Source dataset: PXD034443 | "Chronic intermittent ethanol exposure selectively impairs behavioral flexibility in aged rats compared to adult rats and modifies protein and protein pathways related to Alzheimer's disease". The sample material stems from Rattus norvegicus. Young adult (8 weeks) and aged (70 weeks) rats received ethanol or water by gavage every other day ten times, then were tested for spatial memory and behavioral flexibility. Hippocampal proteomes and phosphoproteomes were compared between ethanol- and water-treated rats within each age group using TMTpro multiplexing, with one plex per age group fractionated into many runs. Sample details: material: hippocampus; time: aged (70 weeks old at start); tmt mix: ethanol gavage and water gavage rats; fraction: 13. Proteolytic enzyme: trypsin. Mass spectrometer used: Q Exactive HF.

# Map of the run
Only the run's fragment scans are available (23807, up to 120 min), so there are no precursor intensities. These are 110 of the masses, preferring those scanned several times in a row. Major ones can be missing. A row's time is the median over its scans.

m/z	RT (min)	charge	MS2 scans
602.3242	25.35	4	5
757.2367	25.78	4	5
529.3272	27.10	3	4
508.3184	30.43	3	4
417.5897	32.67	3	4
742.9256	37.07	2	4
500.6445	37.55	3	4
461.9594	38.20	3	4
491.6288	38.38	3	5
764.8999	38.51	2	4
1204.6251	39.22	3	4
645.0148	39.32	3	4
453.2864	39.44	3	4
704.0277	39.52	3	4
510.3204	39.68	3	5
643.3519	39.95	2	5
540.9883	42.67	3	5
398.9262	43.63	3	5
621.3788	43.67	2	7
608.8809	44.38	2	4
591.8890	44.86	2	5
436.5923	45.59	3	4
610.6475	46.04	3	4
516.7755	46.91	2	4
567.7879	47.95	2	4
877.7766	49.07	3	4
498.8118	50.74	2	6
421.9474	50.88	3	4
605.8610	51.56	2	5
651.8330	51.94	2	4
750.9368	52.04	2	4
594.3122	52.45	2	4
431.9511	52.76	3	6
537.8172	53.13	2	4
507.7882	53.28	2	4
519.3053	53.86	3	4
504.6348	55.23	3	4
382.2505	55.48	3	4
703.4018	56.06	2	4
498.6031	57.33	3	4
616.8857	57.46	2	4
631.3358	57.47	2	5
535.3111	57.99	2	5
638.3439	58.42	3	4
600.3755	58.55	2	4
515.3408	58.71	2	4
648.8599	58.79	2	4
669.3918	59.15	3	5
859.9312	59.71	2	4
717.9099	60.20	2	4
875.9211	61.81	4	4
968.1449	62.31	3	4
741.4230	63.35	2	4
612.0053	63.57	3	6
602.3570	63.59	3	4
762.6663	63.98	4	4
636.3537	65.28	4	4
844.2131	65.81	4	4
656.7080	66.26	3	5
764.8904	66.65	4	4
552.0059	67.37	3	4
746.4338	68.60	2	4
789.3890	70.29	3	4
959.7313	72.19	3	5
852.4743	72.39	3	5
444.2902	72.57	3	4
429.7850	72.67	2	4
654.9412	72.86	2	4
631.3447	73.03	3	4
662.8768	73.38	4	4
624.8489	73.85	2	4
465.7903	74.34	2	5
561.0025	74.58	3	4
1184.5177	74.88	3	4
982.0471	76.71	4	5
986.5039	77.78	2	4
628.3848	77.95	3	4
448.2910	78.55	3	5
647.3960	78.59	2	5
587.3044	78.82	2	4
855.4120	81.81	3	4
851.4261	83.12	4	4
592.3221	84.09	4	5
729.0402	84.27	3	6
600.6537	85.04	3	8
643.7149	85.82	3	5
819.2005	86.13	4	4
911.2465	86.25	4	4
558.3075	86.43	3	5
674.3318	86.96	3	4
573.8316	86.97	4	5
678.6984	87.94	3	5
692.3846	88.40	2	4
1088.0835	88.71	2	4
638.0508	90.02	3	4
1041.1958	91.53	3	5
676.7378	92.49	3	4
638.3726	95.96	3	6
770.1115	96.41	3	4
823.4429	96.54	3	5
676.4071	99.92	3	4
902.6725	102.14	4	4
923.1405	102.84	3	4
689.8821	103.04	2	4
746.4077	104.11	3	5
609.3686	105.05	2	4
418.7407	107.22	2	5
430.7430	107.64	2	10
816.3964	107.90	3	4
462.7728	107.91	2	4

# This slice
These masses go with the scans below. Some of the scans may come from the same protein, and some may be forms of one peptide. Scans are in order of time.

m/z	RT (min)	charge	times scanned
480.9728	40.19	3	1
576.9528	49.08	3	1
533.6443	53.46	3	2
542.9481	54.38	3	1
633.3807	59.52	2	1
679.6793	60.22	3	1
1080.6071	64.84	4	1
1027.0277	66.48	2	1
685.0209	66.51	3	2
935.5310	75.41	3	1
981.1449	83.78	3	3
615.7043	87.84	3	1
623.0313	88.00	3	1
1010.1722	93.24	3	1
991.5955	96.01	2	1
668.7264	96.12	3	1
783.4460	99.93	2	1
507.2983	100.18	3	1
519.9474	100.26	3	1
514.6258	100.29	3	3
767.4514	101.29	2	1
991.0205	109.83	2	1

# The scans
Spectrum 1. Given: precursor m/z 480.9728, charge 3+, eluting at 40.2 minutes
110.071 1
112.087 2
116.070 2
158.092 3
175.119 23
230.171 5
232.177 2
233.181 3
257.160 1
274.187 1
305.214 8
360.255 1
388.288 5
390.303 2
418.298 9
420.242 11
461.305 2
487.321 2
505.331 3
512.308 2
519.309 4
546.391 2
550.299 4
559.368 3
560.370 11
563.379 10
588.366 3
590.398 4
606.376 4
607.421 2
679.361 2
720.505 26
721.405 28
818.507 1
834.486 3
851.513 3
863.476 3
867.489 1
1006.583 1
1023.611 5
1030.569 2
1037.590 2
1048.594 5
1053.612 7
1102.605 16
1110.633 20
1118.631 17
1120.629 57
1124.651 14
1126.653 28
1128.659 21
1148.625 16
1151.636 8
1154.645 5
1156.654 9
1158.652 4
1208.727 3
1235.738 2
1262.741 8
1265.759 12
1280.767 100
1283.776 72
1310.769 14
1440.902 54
Marked peaks:
m/z 175.119: y1
m/z 607.421: y2
m/z 720.505: y3
m/z 1023.611: y6
m/z 512.308: y6²⁺
m/z 418.298: b1
m/z 505.331: b2
m/z 606.376: b3
m/z 721.405: b4
m/z 834.486: b5
m/z 158.092: y1-NH3
m/z 590.398: y2-NH3
m/z 818.507: y4-NH3
m/z 1006.583: y6-NH3
m/z 487.321: b2-H2O
m/z 588.366: b3-H2O
m/z 390.303: a1
m/z 1440.902: p
m/z 112.087: immonium R-NH3
m/z 305.214: tag ion
Interpretation: (+304.21)-LSTDLK(+304.21)R (0.99)
From: Arf-GAP with GTPase, ANK repeat and PH domain-containing protein 3 (Agap3, A0A0G2K2D4)

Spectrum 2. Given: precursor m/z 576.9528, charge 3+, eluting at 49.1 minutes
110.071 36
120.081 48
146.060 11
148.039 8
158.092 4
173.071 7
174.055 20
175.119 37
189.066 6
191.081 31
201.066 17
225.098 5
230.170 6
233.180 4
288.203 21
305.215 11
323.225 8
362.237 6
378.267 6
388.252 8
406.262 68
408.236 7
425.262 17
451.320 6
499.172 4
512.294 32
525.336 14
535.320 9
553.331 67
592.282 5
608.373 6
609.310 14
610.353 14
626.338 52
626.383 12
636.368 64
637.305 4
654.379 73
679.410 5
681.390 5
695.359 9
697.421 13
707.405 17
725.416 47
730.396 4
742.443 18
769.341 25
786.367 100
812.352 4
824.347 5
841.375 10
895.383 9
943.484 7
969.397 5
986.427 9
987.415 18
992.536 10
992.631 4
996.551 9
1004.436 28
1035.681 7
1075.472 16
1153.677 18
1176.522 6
Marked peaks:
m/z 175.119: y1
m/z 288.203: y2
m/z 425.262: y3
m/z 512.294: y4
m/z 626.338: y5
m/z 786.367: y6
m/z 1004.436: y7
m/z 1075.472: y8
m/z 1176.522: y9
m/z 406.262: b1
m/z 553.331: b2
m/z 654.379: b3
m/z 725.416: b4
m/z 943.484: b5
m/z 158.092: y1-NH3
m/z 408.236: y3-NH3
m/z 609.310: y5-NH3
m/z 769.341: y6-NH3
m/z 986.427: y7-H2O
m/z 987.415: y7-NH3
m/z 535.320: b2-H2O
m/z 636.368: b3-H2O
m/z 707.405: b4-H2O
m/z 378.267: a1
m/z 525.336: a2
m/z 626.383: a3
m/z 697.421: a4
m/z 225.098: internal-SH
m/z 499.172: internal-C(+57.02)NSH
m/z 110.071: immonium H
m/z 120.081: immonium F
m/z 305.215: tag ion
Interpretation: (+304.21)-TFTAW(+31.99)C(+57.02)NSHLR (0.90)
From: Alpha-actinin-1 (Actn1, Q9Z1P2) (or a close relative)

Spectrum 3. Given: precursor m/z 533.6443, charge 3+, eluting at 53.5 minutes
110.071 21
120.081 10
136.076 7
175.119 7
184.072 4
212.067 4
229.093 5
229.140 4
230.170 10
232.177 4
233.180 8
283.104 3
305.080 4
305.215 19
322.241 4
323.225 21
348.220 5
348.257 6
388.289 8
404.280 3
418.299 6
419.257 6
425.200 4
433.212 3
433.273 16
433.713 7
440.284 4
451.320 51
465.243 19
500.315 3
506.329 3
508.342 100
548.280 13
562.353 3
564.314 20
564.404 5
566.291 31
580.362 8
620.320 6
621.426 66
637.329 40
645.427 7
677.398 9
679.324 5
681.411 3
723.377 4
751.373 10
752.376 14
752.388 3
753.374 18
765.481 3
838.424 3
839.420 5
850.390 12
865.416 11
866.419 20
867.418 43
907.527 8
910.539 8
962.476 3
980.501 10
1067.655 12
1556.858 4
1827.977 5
Marked peaks:
m/z 451.320: y1
m/z 508.342: y2
m/z 621.426: y3
m/z 465.243: b1
m/z 566.291: b2
m/z 637.329: b3
m/z 751.373: b4
m/z 865.416: b5
m/z 548.280: b2-H2O
m/z 723.377: a4
m/z 229.093: internal-NN
m/z 305.215: tag ion
Interpretation: (+304.21)-C(+57.02)TANNLLGK(+304.21) (0.99)
From: Neural cell adhesion molecule L1-like protein (Chl1, M0RC17)

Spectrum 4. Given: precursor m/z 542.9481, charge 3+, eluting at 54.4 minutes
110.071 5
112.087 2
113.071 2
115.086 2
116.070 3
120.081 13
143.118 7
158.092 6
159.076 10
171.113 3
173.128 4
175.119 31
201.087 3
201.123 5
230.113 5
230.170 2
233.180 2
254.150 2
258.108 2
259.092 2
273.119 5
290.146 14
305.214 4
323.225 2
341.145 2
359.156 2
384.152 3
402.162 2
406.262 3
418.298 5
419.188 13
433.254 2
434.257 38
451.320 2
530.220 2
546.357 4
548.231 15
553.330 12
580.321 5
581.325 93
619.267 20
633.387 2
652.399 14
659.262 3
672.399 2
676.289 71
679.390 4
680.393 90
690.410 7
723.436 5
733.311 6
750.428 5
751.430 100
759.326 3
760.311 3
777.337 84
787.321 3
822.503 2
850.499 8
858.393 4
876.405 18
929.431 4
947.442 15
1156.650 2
Marked peaks:
m/z 175.119: y1
m/z 290.146: y2
m/z 419.188: y3
m/z 548.231: y4
m/z 619.267: y5
m/z 676.289: y6
m/z 777.337: y7
m/z 876.405: y8
m/z 947.442: y9
m/z 434.257: b1
m/z 581.325: b2
m/z 680.393: b3
m/z 751.430: b4
m/z 850.499: b5
m/z 158.092: y1-NH3
m/z 273.119: y2-NH3
m/z 402.162: y3-NH3
m/z 530.220: y4-H2O
m/z 659.262: y6-NH3
m/z 759.326: y7-H2O
m/z 760.311: y7-NH3
m/z 858.393: y8-H2O
m/z 929.431: y9-H2O
m/z 406.262: a1
m/z 553.330: a2
m/z 652.399: a3
m/z 723.436: a4
m/z 822.503: a5
m/z 143.118: internal-VA-CO
m/z 159.076: internal-TG
m/z 171.113: internal-VA
m/z 173.128: internal-VT-CO
m/z 201.087: internal-AE
m/z 201.123: internal-VT
m/z 230.113: internal-TGA
m/z 258.108: internal-GAE
m/z 259.092: internal-EE
m/z 359.156: internal-TGAE
m/z 112.087: immonium R-NH3
m/z 120.081: immonium F
m/z 305.214: tag ion
Interpretation: (+304.21)-EFVAVTGAEEDR (0.99)
From: NSFL1 cofactor p47 (Nsfl1c, O35987)

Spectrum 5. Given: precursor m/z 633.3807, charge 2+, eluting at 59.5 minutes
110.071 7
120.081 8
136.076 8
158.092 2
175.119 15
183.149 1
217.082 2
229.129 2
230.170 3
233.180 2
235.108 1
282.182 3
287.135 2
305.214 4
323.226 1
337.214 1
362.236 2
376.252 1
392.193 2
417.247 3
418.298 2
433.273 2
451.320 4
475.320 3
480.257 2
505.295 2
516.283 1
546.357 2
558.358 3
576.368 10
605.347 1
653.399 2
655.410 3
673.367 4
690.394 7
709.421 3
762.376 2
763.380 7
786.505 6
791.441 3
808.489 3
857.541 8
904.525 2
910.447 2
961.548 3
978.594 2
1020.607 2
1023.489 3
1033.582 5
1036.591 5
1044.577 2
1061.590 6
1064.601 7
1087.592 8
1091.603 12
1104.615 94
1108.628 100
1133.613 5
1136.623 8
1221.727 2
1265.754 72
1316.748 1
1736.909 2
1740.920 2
Marked peaks:
m/z 175.119: y1
m/z 480.257: y4
m/z 690.394: y6
m/z 791.441: y7
m/z 904.525: y8
m/z 362.236: b1
m/z 475.320: b2
m/z 576.368: b3
m/z 786.505: b5
m/z 857.541: b6
m/z 1020.607: b7
m/z 158.092: y1-NH3
m/z 229.129: y2-NH3
m/z 392.193: y3-NH3
m/z 673.367: y6-NH3
m/z 558.358: b3-H2O
m/z 655.410: b4-H2O
m/z 1265.754: p
m/z 136.076: immonium Y
m/z 305.214: tag ion
Interpretation: (+304.21)-GLTPLAYAR (0.99)
From: Arf-GAP with GTPase, ANK repeat and PH domain-containing protein 3 (Agap3, A0A0G2K2D4)

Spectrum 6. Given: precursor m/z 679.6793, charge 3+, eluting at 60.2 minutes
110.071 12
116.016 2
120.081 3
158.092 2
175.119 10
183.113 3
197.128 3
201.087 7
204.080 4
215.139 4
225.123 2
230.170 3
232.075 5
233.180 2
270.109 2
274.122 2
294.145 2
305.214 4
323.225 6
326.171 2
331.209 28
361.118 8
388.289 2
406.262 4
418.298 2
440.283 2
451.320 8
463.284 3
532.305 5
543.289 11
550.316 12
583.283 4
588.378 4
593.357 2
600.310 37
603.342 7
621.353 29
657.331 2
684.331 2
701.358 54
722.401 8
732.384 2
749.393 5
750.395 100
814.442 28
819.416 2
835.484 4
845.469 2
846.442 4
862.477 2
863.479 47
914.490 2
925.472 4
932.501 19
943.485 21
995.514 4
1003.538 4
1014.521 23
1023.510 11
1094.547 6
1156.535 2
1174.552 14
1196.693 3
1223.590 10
Marked peaks:
m/z 175.119: y1
m/z 331.209: y3
m/z 543.289: y5
m/z 600.310: y6
m/z 701.358: y7
m/z 814.442: y8
m/z 943.485: y9
m/z 1014.521: y10
m/z 1174.552: y11
m/z 406.262: b1
m/z 463.284: b2
m/z 550.316: b3
m/z 621.353: b4
m/z 750.395: b5
m/z 863.479: b6
m/z 1023.510: b7
m/z 1094.547: b8
m/z 1223.590: b9
m/z 158.092: y1-NH3
m/z 583.283: y6-NH3
m/z 684.331: y7-NH3
m/z 925.472: y9-H2O
m/z 1156.535: y11-H2O
m/z 532.305: b3-H2O
m/z 603.342: b4-H2O
m/z 732.384: b5-H2O
m/z 845.469: b6-H2O
m/z 593.357: a4
m/z 722.401: a5
m/z 835.484: a6
m/z 995.514: a7
m/z 197.128: internal-IT-H2O
m/z 201.087: internal-AE
m/z 204.080: internal-C(+57.02)A-CO
m/z 215.139: internal-IT
m/z 232.075: internal-C(+57.02)A
m/z 270.109: internal-GPD
m/z 274.122: internal-LC(+57.02)
m/z 361.118: internal-C(+57.02)AE
m/z 305.214: tag ion
Interpretation: (+304.21)-TGSAELC(+57.02)AEITGPDGVR (0.99)
From: a variant or close relative of Tripartite motif-containing protein 3 (Trim3, O70277)

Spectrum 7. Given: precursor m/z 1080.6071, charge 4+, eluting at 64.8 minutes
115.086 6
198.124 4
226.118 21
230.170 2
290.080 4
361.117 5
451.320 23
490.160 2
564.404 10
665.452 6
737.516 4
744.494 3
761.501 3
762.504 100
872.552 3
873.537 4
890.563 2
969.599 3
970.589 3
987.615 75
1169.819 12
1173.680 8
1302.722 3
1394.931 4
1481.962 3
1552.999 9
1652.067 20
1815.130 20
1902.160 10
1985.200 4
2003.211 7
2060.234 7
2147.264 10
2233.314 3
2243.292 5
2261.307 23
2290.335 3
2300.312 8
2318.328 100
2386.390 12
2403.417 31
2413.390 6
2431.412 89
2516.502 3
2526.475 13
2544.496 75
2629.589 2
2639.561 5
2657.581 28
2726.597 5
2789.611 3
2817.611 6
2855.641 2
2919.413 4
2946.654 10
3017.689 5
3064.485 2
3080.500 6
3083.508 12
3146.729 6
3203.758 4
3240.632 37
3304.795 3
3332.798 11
Marked peaks:
m/z 451.320: y1
m/z 564.404: y2
m/z 665.452: y3
m/z 762.504: y4
m/z 890.563: y5
m/z 987.615: y6
m/z 1173.680: y8
m/z 1302.722: y9
m/z 737.516: b1
m/z 1169.819: b2
m/z 1394.931: b4
m/z 1481.962: b5
m/z 1552.999: b6
m/z 1652.067: b7
m/z 1815.130: b8
m/z 1902.160: b9
m/z 2003.211: b10
m/z 2060.234: b11
m/z 2147.264: b12
m/z 2261.307: b13
m/z 2318.328: b14
m/z 2431.412: b15
m/z 2544.496: b16
m/z 2657.581: b17
m/z 2817.611: b18
m/z 2946.654: b19
m/z 3017.689: b20
m/z 3146.729: b21
m/z 3203.758: b22
m/z 3332.798: b23
m/z 744.494: y4-H2O
m/z 872.552: y5-H2O
m/z 873.537: y5-NH3
m/z 969.599: y6-H2O
m/z 970.589: y6-NH3
m/z 1985.200: b10-H2O
m/z 2243.292: b13-H2O
m/z 2300.312: b14-H2O
m/z 2413.390: b15-H2O
m/z 2526.475: b16-H2O
m/z 2639.561: b17-H2O
m/z 2233.314: a13
m/z 2290.335: a14
m/z 2403.417: a15
m/z 2516.502: a16
m/z 2629.589: a17
m/z 2789.611: a18
m/z 3304.795: a23
m/z 198.124: internal-PQ-CO
m/z 226.118: internal-PQ
m/z 290.080: internal-C(+57.02)E
m/z 361.117: internal-C(+57.02)EA
m/z 490.160: internal-C(+57.02)EAE
Interpretation: (+304.21)-K(+304.21)K(+304.21)PQSAVYSTGSNGILLC(+57.02)EAEGEPQPTIK(+304.21) (0.99)
From: Neural cell adhesion molecule L1-like protein (Chl1, M0RC17)

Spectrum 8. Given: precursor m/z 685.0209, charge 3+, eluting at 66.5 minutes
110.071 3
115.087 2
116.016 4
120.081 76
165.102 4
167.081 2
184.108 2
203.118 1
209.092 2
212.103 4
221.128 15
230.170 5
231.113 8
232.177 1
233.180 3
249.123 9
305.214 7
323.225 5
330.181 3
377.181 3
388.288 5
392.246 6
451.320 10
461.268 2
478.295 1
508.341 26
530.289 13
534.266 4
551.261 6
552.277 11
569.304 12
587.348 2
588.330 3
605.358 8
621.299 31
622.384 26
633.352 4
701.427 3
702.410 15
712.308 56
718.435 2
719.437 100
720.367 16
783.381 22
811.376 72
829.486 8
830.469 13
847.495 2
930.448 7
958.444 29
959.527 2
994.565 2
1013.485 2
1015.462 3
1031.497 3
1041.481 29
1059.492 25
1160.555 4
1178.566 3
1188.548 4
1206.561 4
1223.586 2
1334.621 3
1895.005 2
Marked peaks:
m/z 451.320: y1
m/z 508.341: y2
m/z 622.384: y3
m/z 719.437: y4
m/z 847.495: y5
m/z 994.565: y6
m/z 392.246: b1
m/z 552.277: b2
m/z 712.308: b3
m/z 811.376: b4
m/z 958.444: b5
m/z 1059.492: b6
m/z 1206.561: b7
m/z 1334.621: b8
m/z 605.358: y3-NH3
m/z 701.427: y4-H2O
m/z 702.410: y4-NH3
m/z 830.469: y5-NH3
m/z 534.266: b2-H2O
m/z 1041.481: b6-H2O
m/z 1188.548: b7-H2O
m/z 783.381: a4
m/z 930.448: a5
m/z 1031.497: a6
m/z 1178.566: a7
m/z 184.108: internal-PN-CO
m/z 212.103: internal-PN
m/z 221.128: internal-FT-CO
m/z 231.113: internal-FT-H2O
m/z 249.123: internal-FT
m/z 377.181: internal-TFQ
m/z 120.081: immonium F
m/z 305.214: tag ion
Interpretation: (+304.21)-SC(+57.02)C(+57.02)VFTFQPNGK(+304.21) (0.99)
From: Tripartite motif-containing protein 3 (Trim3, O70277)

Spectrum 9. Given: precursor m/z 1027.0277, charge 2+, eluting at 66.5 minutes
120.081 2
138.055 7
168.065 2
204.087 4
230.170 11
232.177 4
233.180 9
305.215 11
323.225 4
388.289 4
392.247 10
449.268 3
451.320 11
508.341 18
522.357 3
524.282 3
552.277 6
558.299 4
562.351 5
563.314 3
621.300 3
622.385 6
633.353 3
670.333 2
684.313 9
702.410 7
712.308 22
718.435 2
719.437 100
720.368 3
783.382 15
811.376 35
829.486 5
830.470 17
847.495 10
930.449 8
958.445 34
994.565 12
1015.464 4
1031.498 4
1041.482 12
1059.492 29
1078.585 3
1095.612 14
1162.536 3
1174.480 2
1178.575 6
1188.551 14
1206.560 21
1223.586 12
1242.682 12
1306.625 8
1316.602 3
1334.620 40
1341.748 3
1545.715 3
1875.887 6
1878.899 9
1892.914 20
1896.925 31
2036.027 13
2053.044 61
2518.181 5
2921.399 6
The same neutral mass as scan 8, in a different charge state and at about the same time. Shared peaks include that scan's b7, b8, y1, y2, y3, y4, y5 and y6.
Marked peaks:
m/z 451.320: y1
m/z 508.341: y2
m/z 622.385: y3
m/z 719.437: y4
m/z 847.495: y5
m/z 994.565: y6
m/z 1095.612: y7
m/z 1242.682: y8
m/z 1341.748: y9
m/z 392.247: b1
m/z 552.277: b2
m/z 712.308: b3
m/z 811.376: b4
m/z 958.445: b5
m/z 1059.492: b6
m/z 1206.560: b7
m/z 1334.620: b8
m/z 1545.715: b10
m/z 702.410: y4-NH3
m/z 830.470: y5-NH3
m/z 1078.585: y7-NH3
m/z 1041.482: b6-H2O
m/z 1188.551: b7-H2O
m/z 1316.602: b8-H2O
m/z 524.282: a2
m/z 684.313: a3
m/z 783.382: a4
m/z 930.449: a5
m/z 1031.498: a6
m/z 1306.625: a8
m/z 2053.044: p
m/z 120.081: immonium F
m/z 305.215: tag ion
Interpretation: (+304.21)-SC(+57.02)C(+57.02)VFTFQPNGK(+304.21) (0.99)
From: Tripartite motif-containing protein 3 (Trim3, O70277)

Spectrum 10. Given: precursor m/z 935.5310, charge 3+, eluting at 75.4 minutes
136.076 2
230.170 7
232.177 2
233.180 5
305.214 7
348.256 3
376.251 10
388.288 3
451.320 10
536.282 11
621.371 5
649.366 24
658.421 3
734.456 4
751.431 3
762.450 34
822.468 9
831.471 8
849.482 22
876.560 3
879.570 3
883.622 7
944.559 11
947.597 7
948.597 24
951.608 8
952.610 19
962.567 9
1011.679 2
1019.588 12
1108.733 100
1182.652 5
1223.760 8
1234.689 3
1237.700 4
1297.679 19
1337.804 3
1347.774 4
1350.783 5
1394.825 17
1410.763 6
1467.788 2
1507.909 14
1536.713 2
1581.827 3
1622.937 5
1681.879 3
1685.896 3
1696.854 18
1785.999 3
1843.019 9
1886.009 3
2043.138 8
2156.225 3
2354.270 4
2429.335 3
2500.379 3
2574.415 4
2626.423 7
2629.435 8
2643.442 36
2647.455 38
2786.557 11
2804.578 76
Marked peaks:
m/z 451.320: y1
m/z 883.622: y2
m/z 1011.679: y3
m/z 1108.733: y4
m/z 1223.760: y5
m/z 1337.804: y6
m/z 1394.825: y7
m/z 1507.909: y8
m/z 1622.937: y9
m/z 1785.999: y10
m/z 1843.019: y11
m/z 2043.138: y13
m/z 2156.225: y14
m/z 2429.335: y16
m/z 376.251: b1
m/z 536.282: b2
m/z 649.366: b3
m/z 762.450: b4
m/z 849.482: b5
m/z 962.567: b6
m/z 1019.588: b7
m/z 1182.652: b8
m/z 1297.679: b9
m/z 1410.763: b10
m/z 1467.788: b11
m/z 1581.827: b12
m/z 1696.854: b13
m/z 2354.270: b16
m/z 831.471: b5-H2O
m/z 944.559: b6-H2O
m/z 348.256: a1
m/z 621.371: a3
m/z 734.456: a4
m/z 2804.578: p
m/z 658.421: internal-PQK(+304.21)
m/z 136.076: immonium Y
m/z 305.214: tag ion
Interpretation: (+304.21)-AC(+57.02)LISLGYDIGNDPQK(+304.21)K(+304.21) (0.99)
From: a variant or close relative of Alpha-actinin-1 (Actn1, Q9Z1P2)

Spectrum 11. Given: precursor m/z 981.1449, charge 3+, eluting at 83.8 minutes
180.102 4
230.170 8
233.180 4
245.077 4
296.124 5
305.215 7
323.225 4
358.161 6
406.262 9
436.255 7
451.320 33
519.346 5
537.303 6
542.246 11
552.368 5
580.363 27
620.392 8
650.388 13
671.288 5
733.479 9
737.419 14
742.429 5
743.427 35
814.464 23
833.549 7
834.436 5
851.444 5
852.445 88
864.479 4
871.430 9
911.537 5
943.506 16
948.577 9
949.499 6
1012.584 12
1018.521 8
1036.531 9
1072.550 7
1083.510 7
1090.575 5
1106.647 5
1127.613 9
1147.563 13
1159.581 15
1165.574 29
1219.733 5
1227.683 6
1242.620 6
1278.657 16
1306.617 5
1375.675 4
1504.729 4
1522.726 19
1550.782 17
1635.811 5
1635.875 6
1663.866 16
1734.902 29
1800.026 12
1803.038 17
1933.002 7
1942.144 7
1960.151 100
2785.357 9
Marked peaks:
m/z 451.320: y1
m/z 580.363: y2
m/z 743.427: y3
m/z 814.464: y4
m/z 943.506: y5
m/z 1072.550: y6
m/z 1159.581: y7
m/z 1306.617: y8
m/z 436.255: b1
m/z 537.303: b2
m/z 650.388: b3
m/z 737.419: b4
m/z 852.445: b5
m/z 949.499: b6
m/z 1036.531: b7
m/z 1165.574: b8
m/z 1278.657: b9
m/z 1522.726: b11
m/z 1635.811: b12
m/z 1242.620: y8-CH4SO
m/z 834.436: b5-H2O
m/z 1018.521: b7-H2O
m/z 1147.563: b8-H2O
m/z 1375.675: b10-H2O
m/z 1504.729: b11-H2O
m/z 245.077: internal-DE
m/z 358.161: internal-ELD
m/z 542.246: internal-PSELD
m/z 671.288: internal-PSELDE
m/z 305.215: tag ion
Interpretation: (+304.21)-MTLSDPSELDELM(+15.99)SEEAYEK(+304.21) (0.99)
From: Glycine cleavage system H protein, mitochondrial (Gcsh, Q5I0P2)

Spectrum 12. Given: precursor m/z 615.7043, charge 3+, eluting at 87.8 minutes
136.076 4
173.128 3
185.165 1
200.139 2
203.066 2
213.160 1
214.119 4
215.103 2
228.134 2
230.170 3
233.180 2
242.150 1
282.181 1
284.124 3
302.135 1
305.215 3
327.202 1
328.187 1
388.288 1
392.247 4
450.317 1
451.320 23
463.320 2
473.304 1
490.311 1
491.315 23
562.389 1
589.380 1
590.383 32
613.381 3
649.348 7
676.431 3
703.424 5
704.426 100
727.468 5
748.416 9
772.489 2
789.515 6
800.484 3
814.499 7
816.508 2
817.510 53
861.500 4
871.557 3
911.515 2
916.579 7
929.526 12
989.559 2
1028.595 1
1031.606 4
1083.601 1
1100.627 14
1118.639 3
Marked peaks:
m/z 451.320: y1
m/z 727.468: y3
m/z 814.499: y4
m/z 929.526: y5
m/z 1028.595: y6
m/z 392.247: b1
m/z 491.315: b2
m/z 590.383: b3
m/z 704.426: b4
m/z 817.510: b5
m/z 916.579: b6
m/z 1031.606: b7
m/z 1118.639: b8
m/z 911.515: y5-H2O
m/z 473.304: b2-H2O
m/z 800.484: b5-NH3
m/z 1100.627: b8-H2O
m/z 463.320: a2
m/z 562.389: a3
m/z 676.431: a4
m/z 789.515: a5
m/z 185.165: internal-LV-CO
m/z 200.139: internal-NL-CO
m/z 203.066: internal-DS
m/z 213.160: internal-LV
m/z 214.119: internal-VN
m/z 215.103: internal-VD
m/z 228.134: internal-NL
m/z 284.124: internal-VDS-H2O
m/z 302.135: internal-VDS
m/z 327.202: internal-VNL
m/z 328.187: internal-LVD
m/z 136.076: immonium Y
m/z 305.215: tag ion
Interpretation: (+304.21)-SVVNLVDSIYK(+304.21) (0.99)
From: ADAM metallopeptidase domain 23 (Adam23, A0A8I6AMQ9)

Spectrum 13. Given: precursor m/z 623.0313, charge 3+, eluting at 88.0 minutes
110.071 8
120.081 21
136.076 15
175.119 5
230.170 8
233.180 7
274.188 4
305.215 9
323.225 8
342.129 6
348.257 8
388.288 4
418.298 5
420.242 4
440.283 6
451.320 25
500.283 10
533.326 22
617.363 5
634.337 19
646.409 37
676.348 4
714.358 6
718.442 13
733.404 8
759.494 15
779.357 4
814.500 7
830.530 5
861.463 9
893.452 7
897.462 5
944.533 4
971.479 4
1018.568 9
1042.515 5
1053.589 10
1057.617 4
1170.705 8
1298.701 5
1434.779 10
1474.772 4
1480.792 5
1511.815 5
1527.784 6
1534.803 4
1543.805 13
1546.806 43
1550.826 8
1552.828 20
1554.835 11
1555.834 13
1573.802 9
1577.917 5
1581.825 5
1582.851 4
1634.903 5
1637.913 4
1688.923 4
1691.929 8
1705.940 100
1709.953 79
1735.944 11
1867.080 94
Marked peaks:
m/z 175.119: y1
m/z 418.298: b1
m/z 533.326: b2
m/z 733.404: b4
m/z 617.363: p-NH3³⁺
m/z 1867.080: p
m/z 305.215: tag ion
Interpretation: (+304.21)-LDAEREK(+304.21)LER (0.25)

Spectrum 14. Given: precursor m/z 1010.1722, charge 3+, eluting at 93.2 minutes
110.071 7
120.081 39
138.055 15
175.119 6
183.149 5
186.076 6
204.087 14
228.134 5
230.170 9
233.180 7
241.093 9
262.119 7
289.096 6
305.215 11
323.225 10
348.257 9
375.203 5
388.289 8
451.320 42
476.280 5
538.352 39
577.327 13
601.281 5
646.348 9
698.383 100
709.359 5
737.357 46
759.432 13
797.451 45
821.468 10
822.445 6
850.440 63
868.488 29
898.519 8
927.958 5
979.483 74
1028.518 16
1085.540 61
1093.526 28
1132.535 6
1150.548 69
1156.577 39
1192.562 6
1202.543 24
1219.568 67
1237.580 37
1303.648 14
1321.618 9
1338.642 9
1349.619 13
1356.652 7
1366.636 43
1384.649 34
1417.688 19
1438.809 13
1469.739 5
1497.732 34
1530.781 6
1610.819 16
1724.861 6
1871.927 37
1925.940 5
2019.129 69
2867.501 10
Marked peaks:
m/z 451.320: y1
m/z 538.352: y2
m/z 698.383: y3
m/z 797.451: y4
m/z 868.488: y5
m/z 1028.518: y6
m/z 1085.540: y7
m/z 1156.577: y8
m/z 1303.648: y9
m/z 1417.688: y10
m/z 1530.781: y11
m/z 476.280: b2
m/z 577.327: b3
m/z 737.357: b4
m/z 850.440: b5
m/z 979.483: b6
m/z 1093.526: b7
m/z 1150.548: b8
m/z 1237.580: b9
m/z 1384.649: b10
m/z 1497.732: b11
m/z 1610.819: b12
m/z 1724.861: b13
m/z 1871.927: b14
m/z 1132.535: b8-H2O
m/z 1219.568: b9-H2O
m/z 1366.636: b10-H2O
m/z 1925.940: b15-NH3
m/z 709.359: a4
m/z 822.445: a5
m/z 1356.652: a10
m/z 1469.739: a11
m/z 228.134: internal-LN
m/z 262.119: internal-NF
m/z 289.096: internal-AGC(+57.02)
m/z 375.203: internal-LNF
m/z 120.081: immonium F
m/z 305.215: tag ion
Interpretation: (+304.21)-GNTC(+57.02)LENGSFLLNFAGC(+57.02)AVC(+57.02)SK(+304.21) isolated at M+1 (0.99)
From: Protein Churchill (Churc1, F7FBS9)

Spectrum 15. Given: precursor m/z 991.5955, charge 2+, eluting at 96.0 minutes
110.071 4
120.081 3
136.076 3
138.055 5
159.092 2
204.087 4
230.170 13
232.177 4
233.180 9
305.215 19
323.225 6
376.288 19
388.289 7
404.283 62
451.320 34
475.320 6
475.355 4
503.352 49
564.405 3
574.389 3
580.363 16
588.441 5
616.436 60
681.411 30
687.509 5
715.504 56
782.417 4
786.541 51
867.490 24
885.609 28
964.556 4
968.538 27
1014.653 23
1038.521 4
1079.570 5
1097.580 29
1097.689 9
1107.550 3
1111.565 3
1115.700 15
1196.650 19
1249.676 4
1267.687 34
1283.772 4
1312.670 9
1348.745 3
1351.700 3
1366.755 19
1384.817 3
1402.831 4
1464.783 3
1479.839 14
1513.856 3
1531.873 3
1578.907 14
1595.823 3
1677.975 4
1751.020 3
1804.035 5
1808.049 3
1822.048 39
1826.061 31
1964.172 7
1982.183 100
Marked peaks:
m/z 451.320: y1
m/z 580.363: y2
m/z 681.411: y3
m/z 867.490: y4
m/z 968.538: y5
m/z 1097.580: y6
m/z 1196.650: y7
m/z 1267.687: y8
m/z 1366.755: y9
m/z 1479.839: y10
m/z 1578.907: y11
m/z 404.283: b1
m/z 503.352: b2
m/z 616.436: b3
m/z 715.504: b4
m/z 786.541: b5
m/z 885.609: b6
m/z 1014.653: b7
m/z 1115.700: b8
m/z 1402.831: b10
m/z 1531.873: b11
m/z 1079.570: y6-H2O
m/z 1249.676: y8-H2O
m/z 1348.745: y9-H2O
m/z 1097.689: b8-H2O
m/z 1283.772: b9-H2O
m/z 1384.817: b10-H2O
m/z 1513.856: b11-H2O
m/z 376.288: a1
m/z 475.355: a2
m/z 588.441: a3
m/z 687.509: a4
m/z 1982.183: p
m/z 159.092: immonium W
m/z 305.215: tag ion
Interpretation: (+304.21)-VVLVAVETWTEK(+304.21) (0.99)
From: ADAM metallopeptidase domain 23 (Adam23, A0A8I6AMQ9)

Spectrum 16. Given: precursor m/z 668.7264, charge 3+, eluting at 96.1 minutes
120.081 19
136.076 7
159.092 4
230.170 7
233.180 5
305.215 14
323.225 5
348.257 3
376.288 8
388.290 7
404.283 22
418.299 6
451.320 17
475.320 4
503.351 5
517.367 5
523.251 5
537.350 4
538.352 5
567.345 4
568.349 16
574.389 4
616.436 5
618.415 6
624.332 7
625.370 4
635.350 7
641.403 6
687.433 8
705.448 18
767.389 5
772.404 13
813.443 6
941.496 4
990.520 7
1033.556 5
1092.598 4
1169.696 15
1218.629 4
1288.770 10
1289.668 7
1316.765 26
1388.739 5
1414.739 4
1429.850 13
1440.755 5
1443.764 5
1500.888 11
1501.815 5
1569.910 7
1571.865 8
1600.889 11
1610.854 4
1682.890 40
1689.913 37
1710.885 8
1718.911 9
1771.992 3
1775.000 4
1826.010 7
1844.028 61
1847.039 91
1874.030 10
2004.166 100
Marked peaks:
m/z 451.320: y1
m/z 1218.629: y7
m/z 1289.668: y8
m/z 1388.739: y9
m/z 1501.815: y10
m/z 1600.889: y11
m/z 404.283: b1
m/z 503.351: b2
m/z 616.436: b3
m/z 376.288: a1
m/z 2004.166: p
m/z 159.092: immonium W
m/z 305.215: tag ion
Interpretation: (+304.21)-VVLVAVETWTEK(+304.21) and a sodium ion in place of a proton (+21.982 Da), position not fixed by the fragments (0.40)
From: ADAM metallopeptidase domain 23 (Adam23, A0A8I6AMQ9), if the peptide is right

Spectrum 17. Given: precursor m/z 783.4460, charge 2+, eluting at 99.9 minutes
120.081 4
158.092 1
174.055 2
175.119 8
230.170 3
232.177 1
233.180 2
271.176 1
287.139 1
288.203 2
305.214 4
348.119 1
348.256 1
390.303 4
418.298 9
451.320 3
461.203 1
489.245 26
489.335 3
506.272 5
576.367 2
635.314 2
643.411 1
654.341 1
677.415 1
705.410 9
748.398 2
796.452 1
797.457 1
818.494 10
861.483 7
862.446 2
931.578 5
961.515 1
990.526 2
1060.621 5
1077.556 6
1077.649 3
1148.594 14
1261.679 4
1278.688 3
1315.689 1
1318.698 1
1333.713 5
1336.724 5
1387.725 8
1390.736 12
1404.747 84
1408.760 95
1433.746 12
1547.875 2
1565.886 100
Marked peaks:
m/z 175.119: y1
m/z 288.203: y2
m/z 506.272: y3
m/z 635.314: y4
m/z 748.398: y5
m/z 861.483: y6
m/z 990.526: y7
m/z 1077.556: y8
m/z 1148.594: y9
m/z 418.298: b1
m/z 489.335: b2
m/z 576.367: b3
m/z 705.410: b4
m/z 818.494: b5
m/z 931.578: b6
m/z 1060.621: b7
m/z 1278.688: b8
m/z 158.092: y1-NH3
m/z 271.176: y2-NH3
m/z 489.245: y3-NH3
m/z 390.303: a1
m/z 677.415: a4
m/z 1565.886: p
m/z 461.203: internal-LEW(+31.99)
m/z 305.214: tag ion
Interpretation: (+304.21)-LASELLEW(+31.99)IR (0.90)
From: a variant or close relative of Alpha-actinin-1 (Actn1, Q9Z1P2)

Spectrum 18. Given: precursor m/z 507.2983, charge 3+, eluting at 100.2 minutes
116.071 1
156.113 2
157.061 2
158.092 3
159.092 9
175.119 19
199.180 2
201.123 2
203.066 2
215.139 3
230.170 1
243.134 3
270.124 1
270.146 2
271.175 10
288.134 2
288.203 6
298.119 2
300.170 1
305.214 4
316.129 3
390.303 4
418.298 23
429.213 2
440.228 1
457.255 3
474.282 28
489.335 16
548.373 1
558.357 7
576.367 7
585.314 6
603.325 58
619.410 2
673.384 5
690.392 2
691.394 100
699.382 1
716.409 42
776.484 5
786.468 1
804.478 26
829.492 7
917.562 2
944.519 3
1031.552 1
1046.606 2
Marked peaks:
m/z 175.119: y1
m/z 288.203: y2
m/z 474.282: y3
m/z 603.325: y4
m/z 716.409: y5
m/z 829.492: y6
m/z 944.519: y7
m/z 1031.552: y8
m/z 418.298: b1
m/z 489.335: b2
m/z 576.367: b3
m/z 691.394: b4
m/z 804.478: b5
m/z 917.562: b6
m/z 1046.606: b7
m/z 158.092: y1-NH3
m/z 271.175: y2-NH3
m/z 457.255: y3-NH3
m/z 585.314: y4-H2O
m/z 699.382: y5-NH3
m/z 558.357: b3-H2O
m/z 673.384: b4-H2O
m/z 786.468: b5-H2O
m/z 390.303: a1
m/z 548.373: a3
m/z 776.484: a5
m/z 203.066: internal-SD
m/z 215.139: internal-LE-CO
m/z 243.134: internal-LE
m/z 288.134: internal-EW-CO
m/z 298.119: internal-EW-H2O
m/z 300.170: internal-WI
m/z 316.129: internal-EW
m/z 429.213: internal-LEW
m/z 159.092: immonium W
m/z 305.214: tag ion
Interpretation: (+304.21)-LASDLLEWIR (0.99)
From: Alpha-actinin-1 (Actn1, Q9Z1P2) (or a close relative)

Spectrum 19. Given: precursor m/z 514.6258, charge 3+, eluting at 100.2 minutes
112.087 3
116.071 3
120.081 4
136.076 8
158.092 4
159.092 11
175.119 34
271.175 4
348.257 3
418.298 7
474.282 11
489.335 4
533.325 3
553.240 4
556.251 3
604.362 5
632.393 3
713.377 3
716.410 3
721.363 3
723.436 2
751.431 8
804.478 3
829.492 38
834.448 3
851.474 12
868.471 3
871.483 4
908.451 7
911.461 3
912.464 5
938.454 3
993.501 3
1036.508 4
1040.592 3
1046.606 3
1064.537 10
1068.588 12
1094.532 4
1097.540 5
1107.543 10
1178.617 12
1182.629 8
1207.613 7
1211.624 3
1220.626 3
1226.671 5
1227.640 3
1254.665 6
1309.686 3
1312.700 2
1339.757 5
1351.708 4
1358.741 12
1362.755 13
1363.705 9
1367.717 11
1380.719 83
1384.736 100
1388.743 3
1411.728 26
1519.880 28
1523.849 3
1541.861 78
Against scan 18, this peptide measures about 21.98 Da heavier. The peaks in common include that scan's b1, b2, y1, y3, y5 and y6. Shifted by that mass: scan 18's b4 to 713.377, b7 to 1068.588.
Marked peaks:
m/z 175.119: y1
m/z 474.282: y3
m/z 716.410: y5
m/z 829.492: y6
m/z 418.298: b1
m/z 489.335: b2
m/z 713.377: b4
m/z 1068.588: b7
m/z 1254.665: b8
m/z 158.092: y1-NH3
m/z 271.175: y2-NH3
m/z 1036.508: y8-NH3
m/z 1107.543: y9-NH3
m/z 1040.592: a7
m/z 1226.671: a8
m/z 1541.861: p
m/z 112.087: immonium R-NH3
m/z 159.092: immonium W
Interpretation: (+304.21)-LASDLLEWIR and a sodium ion in place of a proton (+21.982 Da), position not fixed by the fragments (0.90)
From: Alpha-actinin-1 (Actn1, Q9Z1P2) (or a close relative)

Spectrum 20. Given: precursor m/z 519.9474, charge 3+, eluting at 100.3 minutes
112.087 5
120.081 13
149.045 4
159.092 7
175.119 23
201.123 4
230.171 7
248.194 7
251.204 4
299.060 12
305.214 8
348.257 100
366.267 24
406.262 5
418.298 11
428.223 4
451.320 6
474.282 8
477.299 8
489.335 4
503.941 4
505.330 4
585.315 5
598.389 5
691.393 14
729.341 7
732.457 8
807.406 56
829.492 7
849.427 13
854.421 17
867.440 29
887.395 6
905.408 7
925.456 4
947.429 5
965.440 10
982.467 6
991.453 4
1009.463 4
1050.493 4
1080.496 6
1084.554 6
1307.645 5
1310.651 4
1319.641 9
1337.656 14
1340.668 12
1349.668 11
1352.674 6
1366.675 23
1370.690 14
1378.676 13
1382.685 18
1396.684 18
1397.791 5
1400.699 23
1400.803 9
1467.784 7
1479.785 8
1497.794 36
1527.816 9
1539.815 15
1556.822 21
Compared with scan 18, the neutral mass is about 37.95 Da heavier. The peaks in common include that scan's b1, b2, b4, y1 and y3. Moved by the same mass: that scan's b7 to 1084.554, y6 to 867.440, y7 to 982.467.
Marked peaks:
m/z 175.119: y1
m/z 474.282: y3
m/z 867.440: y6
m/z 982.467: y7
m/z 418.298: b1
m/z 489.335: b2
m/z 691.393: b4
m/z 1084.554: b7
m/z 849.427: y6-H2O
m/z 965.440: y7-NH3
m/z 112.087: immonium R-NH3
m/z 159.092: immonium W
m/z 305.214: tag ion
Interpretation: (+304.21)-LASDLLEWIR + a calcium ion in place of two protons (+37.947 Da) (site open) (0.90)
From: Alpha-actinin-1 (Actn1, Q9Z1P2) (or a close relative)

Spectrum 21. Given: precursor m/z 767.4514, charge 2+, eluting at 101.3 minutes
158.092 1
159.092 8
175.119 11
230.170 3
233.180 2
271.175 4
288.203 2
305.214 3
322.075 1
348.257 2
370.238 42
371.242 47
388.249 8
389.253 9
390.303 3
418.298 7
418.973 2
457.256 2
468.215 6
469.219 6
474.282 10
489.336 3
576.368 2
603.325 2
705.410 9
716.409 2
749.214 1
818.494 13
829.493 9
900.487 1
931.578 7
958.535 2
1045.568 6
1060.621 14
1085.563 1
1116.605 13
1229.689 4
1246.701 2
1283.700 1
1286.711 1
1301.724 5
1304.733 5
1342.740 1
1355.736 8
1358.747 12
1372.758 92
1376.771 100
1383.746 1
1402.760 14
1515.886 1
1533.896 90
Compared with scan 17, the neutral mass is about 31.99 Da lighter. The peaks in common include that scan's b2, b3, b4, b5, b6, b7, y1 and y2. Moved by the same mass: that scan's b8 to 1246.701, y3 to 474.282, y4 to 603.325, y5 to 716.409, y6 to 829.493.
Marked peaks:
m/z 175.119: y1
m/z 288.203: y2
m/z 474.282: y3
m/z 603.325: y4
m/z 716.409: y5
m/z 829.493: y6
m/z 958.535: y7
m/z 1045.568: y8
m/z 1116.605: y9
m/z 418.298: b1
m/z 489.336: b2
m/z 576.368: b3
m/z 705.410: b4
m/z 818.494: b5
m/z 931.578: b6
m/z 1060.621: b7
m/z 1246.701: b8
m/z 158.092: y1-NH3
m/z 271.175: y2-NH3
m/z 457.256: y3-NH3
m/z 390.303: a1
m/z 1533.896: p
m/z 159.092: immonium W
m/z 305.214: tag ion
Interpretation: (+304.21)-LASELLEWIR (0.99)
From: a variant or close relative of Alpha-actinin-1 (Actn1, Q9Z1P2)

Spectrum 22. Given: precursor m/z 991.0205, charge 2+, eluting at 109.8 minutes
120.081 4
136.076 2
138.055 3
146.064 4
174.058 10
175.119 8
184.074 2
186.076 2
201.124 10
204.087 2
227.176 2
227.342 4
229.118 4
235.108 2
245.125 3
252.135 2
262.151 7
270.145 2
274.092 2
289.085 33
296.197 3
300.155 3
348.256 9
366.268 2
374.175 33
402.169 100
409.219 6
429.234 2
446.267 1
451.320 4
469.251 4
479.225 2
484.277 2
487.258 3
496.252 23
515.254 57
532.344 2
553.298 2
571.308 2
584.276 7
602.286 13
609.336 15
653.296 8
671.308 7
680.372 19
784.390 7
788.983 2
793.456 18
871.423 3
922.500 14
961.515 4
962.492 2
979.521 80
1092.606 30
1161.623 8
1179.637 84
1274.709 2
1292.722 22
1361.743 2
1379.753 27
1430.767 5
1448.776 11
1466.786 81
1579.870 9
Marked peaks:
m/z 175.119: y1
m/z 262.151: y2
m/z 409.219: y3
m/z 496.252: y4
m/z 609.336: y5
m/z 680.372: y6
m/z 793.456: y7
m/z 922.500: y8
m/z 979.521: y9
m/z 1092.606: y10
m/z 1179.637: y11
m/z 1292.722: y12
m/z 1379.753: y13
m/z 1466.786: y14
m/z 1579.870: y15
m/z 174.058: b1
m/z 289.085: b2
m/z 402.169: b3
m/z 515.254: b4
m/z 602.286: b5
m/z 245.125: y2-NH3
m/z 479.225: y4-NH3
m/z 961.515: y9-H2O
m/z 962.492: y9-NH3
m/z 1161.623: y11-H2O
m/z 1274.709: y12-H2O
m/z 1361.743: y13-H2O
m/z 1448.776: y14-H2O
m/z 584.276: b5-H2O
m/z 671.308: b6-H2O
m/z 784.390: b7-H2O
m/z 871.423: b8-H2O
m/z 146.064: a1
m/z 374.175: a3
m/z 487.258: a4
m/z 201.124: internal-IS
m/z 227.176: internal-LI
m/z 229.118: internal-DL
m/z 235.108: internal-SF
m/z 300.155: internal-LGE
m/z 429.234: internal-DLIS
m/z 120.081: immonium F
Interpretation: (+42.01)-MDLISSLSLGELALSFSR (0.99)
From: Trimeric intracellular cation channel type A (Tmem38a, A6ZIQ8)

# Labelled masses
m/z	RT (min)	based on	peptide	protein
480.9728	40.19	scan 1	(+304.21)-LSTDLK(+304.21)R	Agap3
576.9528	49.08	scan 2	(+304.21)-TFTAW(+31.99)C(+57.02)NSHLR	Actn1 (or a close relative)
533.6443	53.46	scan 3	(+304.21)-C(+57.02)TANNLLGK(+304.21)	Chl1
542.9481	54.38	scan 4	(+304.21)-EFVAVTGAEEDR	Nsfl1c
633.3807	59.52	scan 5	(+304.21)-GLTPLAYAR	Agap3
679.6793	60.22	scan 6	(+304.21)-TGSAELC(+57.02)AEITGPDGVR	a variant or close relative of Trim3
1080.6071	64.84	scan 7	(+304.21)-K(+304.21)K(+304.21)PQSAVYSTGSNGILLC(+57.02)EAEGEPQPTIK(+304.21)	Chl1
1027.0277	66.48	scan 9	(+304.21)-SC(+57.02)C(+57.02)VFTFQPNGK(+304.21)	Trim3
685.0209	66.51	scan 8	(+304.21)-SC(+57.02)C(+57.02)VFTFQPNGK(+304.21)	Trim3
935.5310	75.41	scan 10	(+304.21)-AC(+57.02)LISLGYDIGNDPQK(+304.21)K(+304.21)	a variant or close relative of Actn1
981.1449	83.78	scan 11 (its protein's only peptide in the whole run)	(+304.21)-MTLSDPSELDELM(+15.99)SEEAYEK(+304.21)	Gcsh (rests on one peptide)
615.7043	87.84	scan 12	(+304.21)-SVVNLVDSIYK(+304.21)	Adam23
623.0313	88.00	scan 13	(+304.21)-LDAEREK(+304.21)LER (only a guess)	-
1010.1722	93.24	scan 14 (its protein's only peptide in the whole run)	(+304.21)-GNTC(+57.02)LENGSFLLNFAGC(+57.02)AVC(+57.02)SK(+304.21) isolated at M+1	Churc1 (rests on one peptide)
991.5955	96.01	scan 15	(+304.21)-VVLVAVETWTEK(+304.21)	Adam23
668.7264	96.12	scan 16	(+304.21)-VVLVAVETWTEK(+304.21) + a sodium ion in place of a proton (+21.982 Da) (site open) (only a guess)	Adam23, if the peptide is right
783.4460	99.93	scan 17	(+304.21)-LASELLEW(+31.99)IR	a variant or close relative of Actn1
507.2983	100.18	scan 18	(+304.21)-LASDLLEWIR	Actn1 (or a close relative)
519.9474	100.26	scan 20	(+304.21)-LASDLLEWIR plus a calcium ion in place of two protons (+37.947 Da), site not determined	Actn1 (or a close relative)
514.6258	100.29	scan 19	(+304.21)-LASDLLEWIR, carrying a sodium ion in place of a proton (+21.982 Da) at an undetermined site	Actn1 (or a close relative)
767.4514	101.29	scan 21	(+304.21)-LASELLEWIR	a variant or close relative of Actn1
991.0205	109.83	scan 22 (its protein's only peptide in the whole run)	(+42.01)-MDLISSLSLGELALSFSR	Tmem38a (rests on one peptide)

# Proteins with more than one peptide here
- Scans 1 and 5: 2 peptides of Arf-GAP with GTPase, ANK repeat and PH domain-containing protein 3 (Agap3, A0A0G2K2D4). These scans cover residues 253-259 and 853-861 of its 909 residues.
- Scans 2, 10, 17, 18, 19, 20 and 21: 4 peptides of Alpha-actinin-1 (Actn1, Q9Z1P2) or of its close relatives.
- Scans 3 and 7: 2 peptides of Neural cell adhesion molecule L1-like protein (Chl1, M0RC17). These scans cover residues 325-333 and 350-378 of its 1224 residues.
- Scans 6, 8 and 9: 2 peptides of Tripartite motif-containing protein 3 (Trim3, O70277) or of its close relatives.
- Scans 12 and 15: 2 peptides of ADAM metallopeptidase domain 23 (Adam23, A0A8I6AMQ9). These scans cover residues 324-334 and 341-352 of its 879 residues. Scan 16 may belong here too.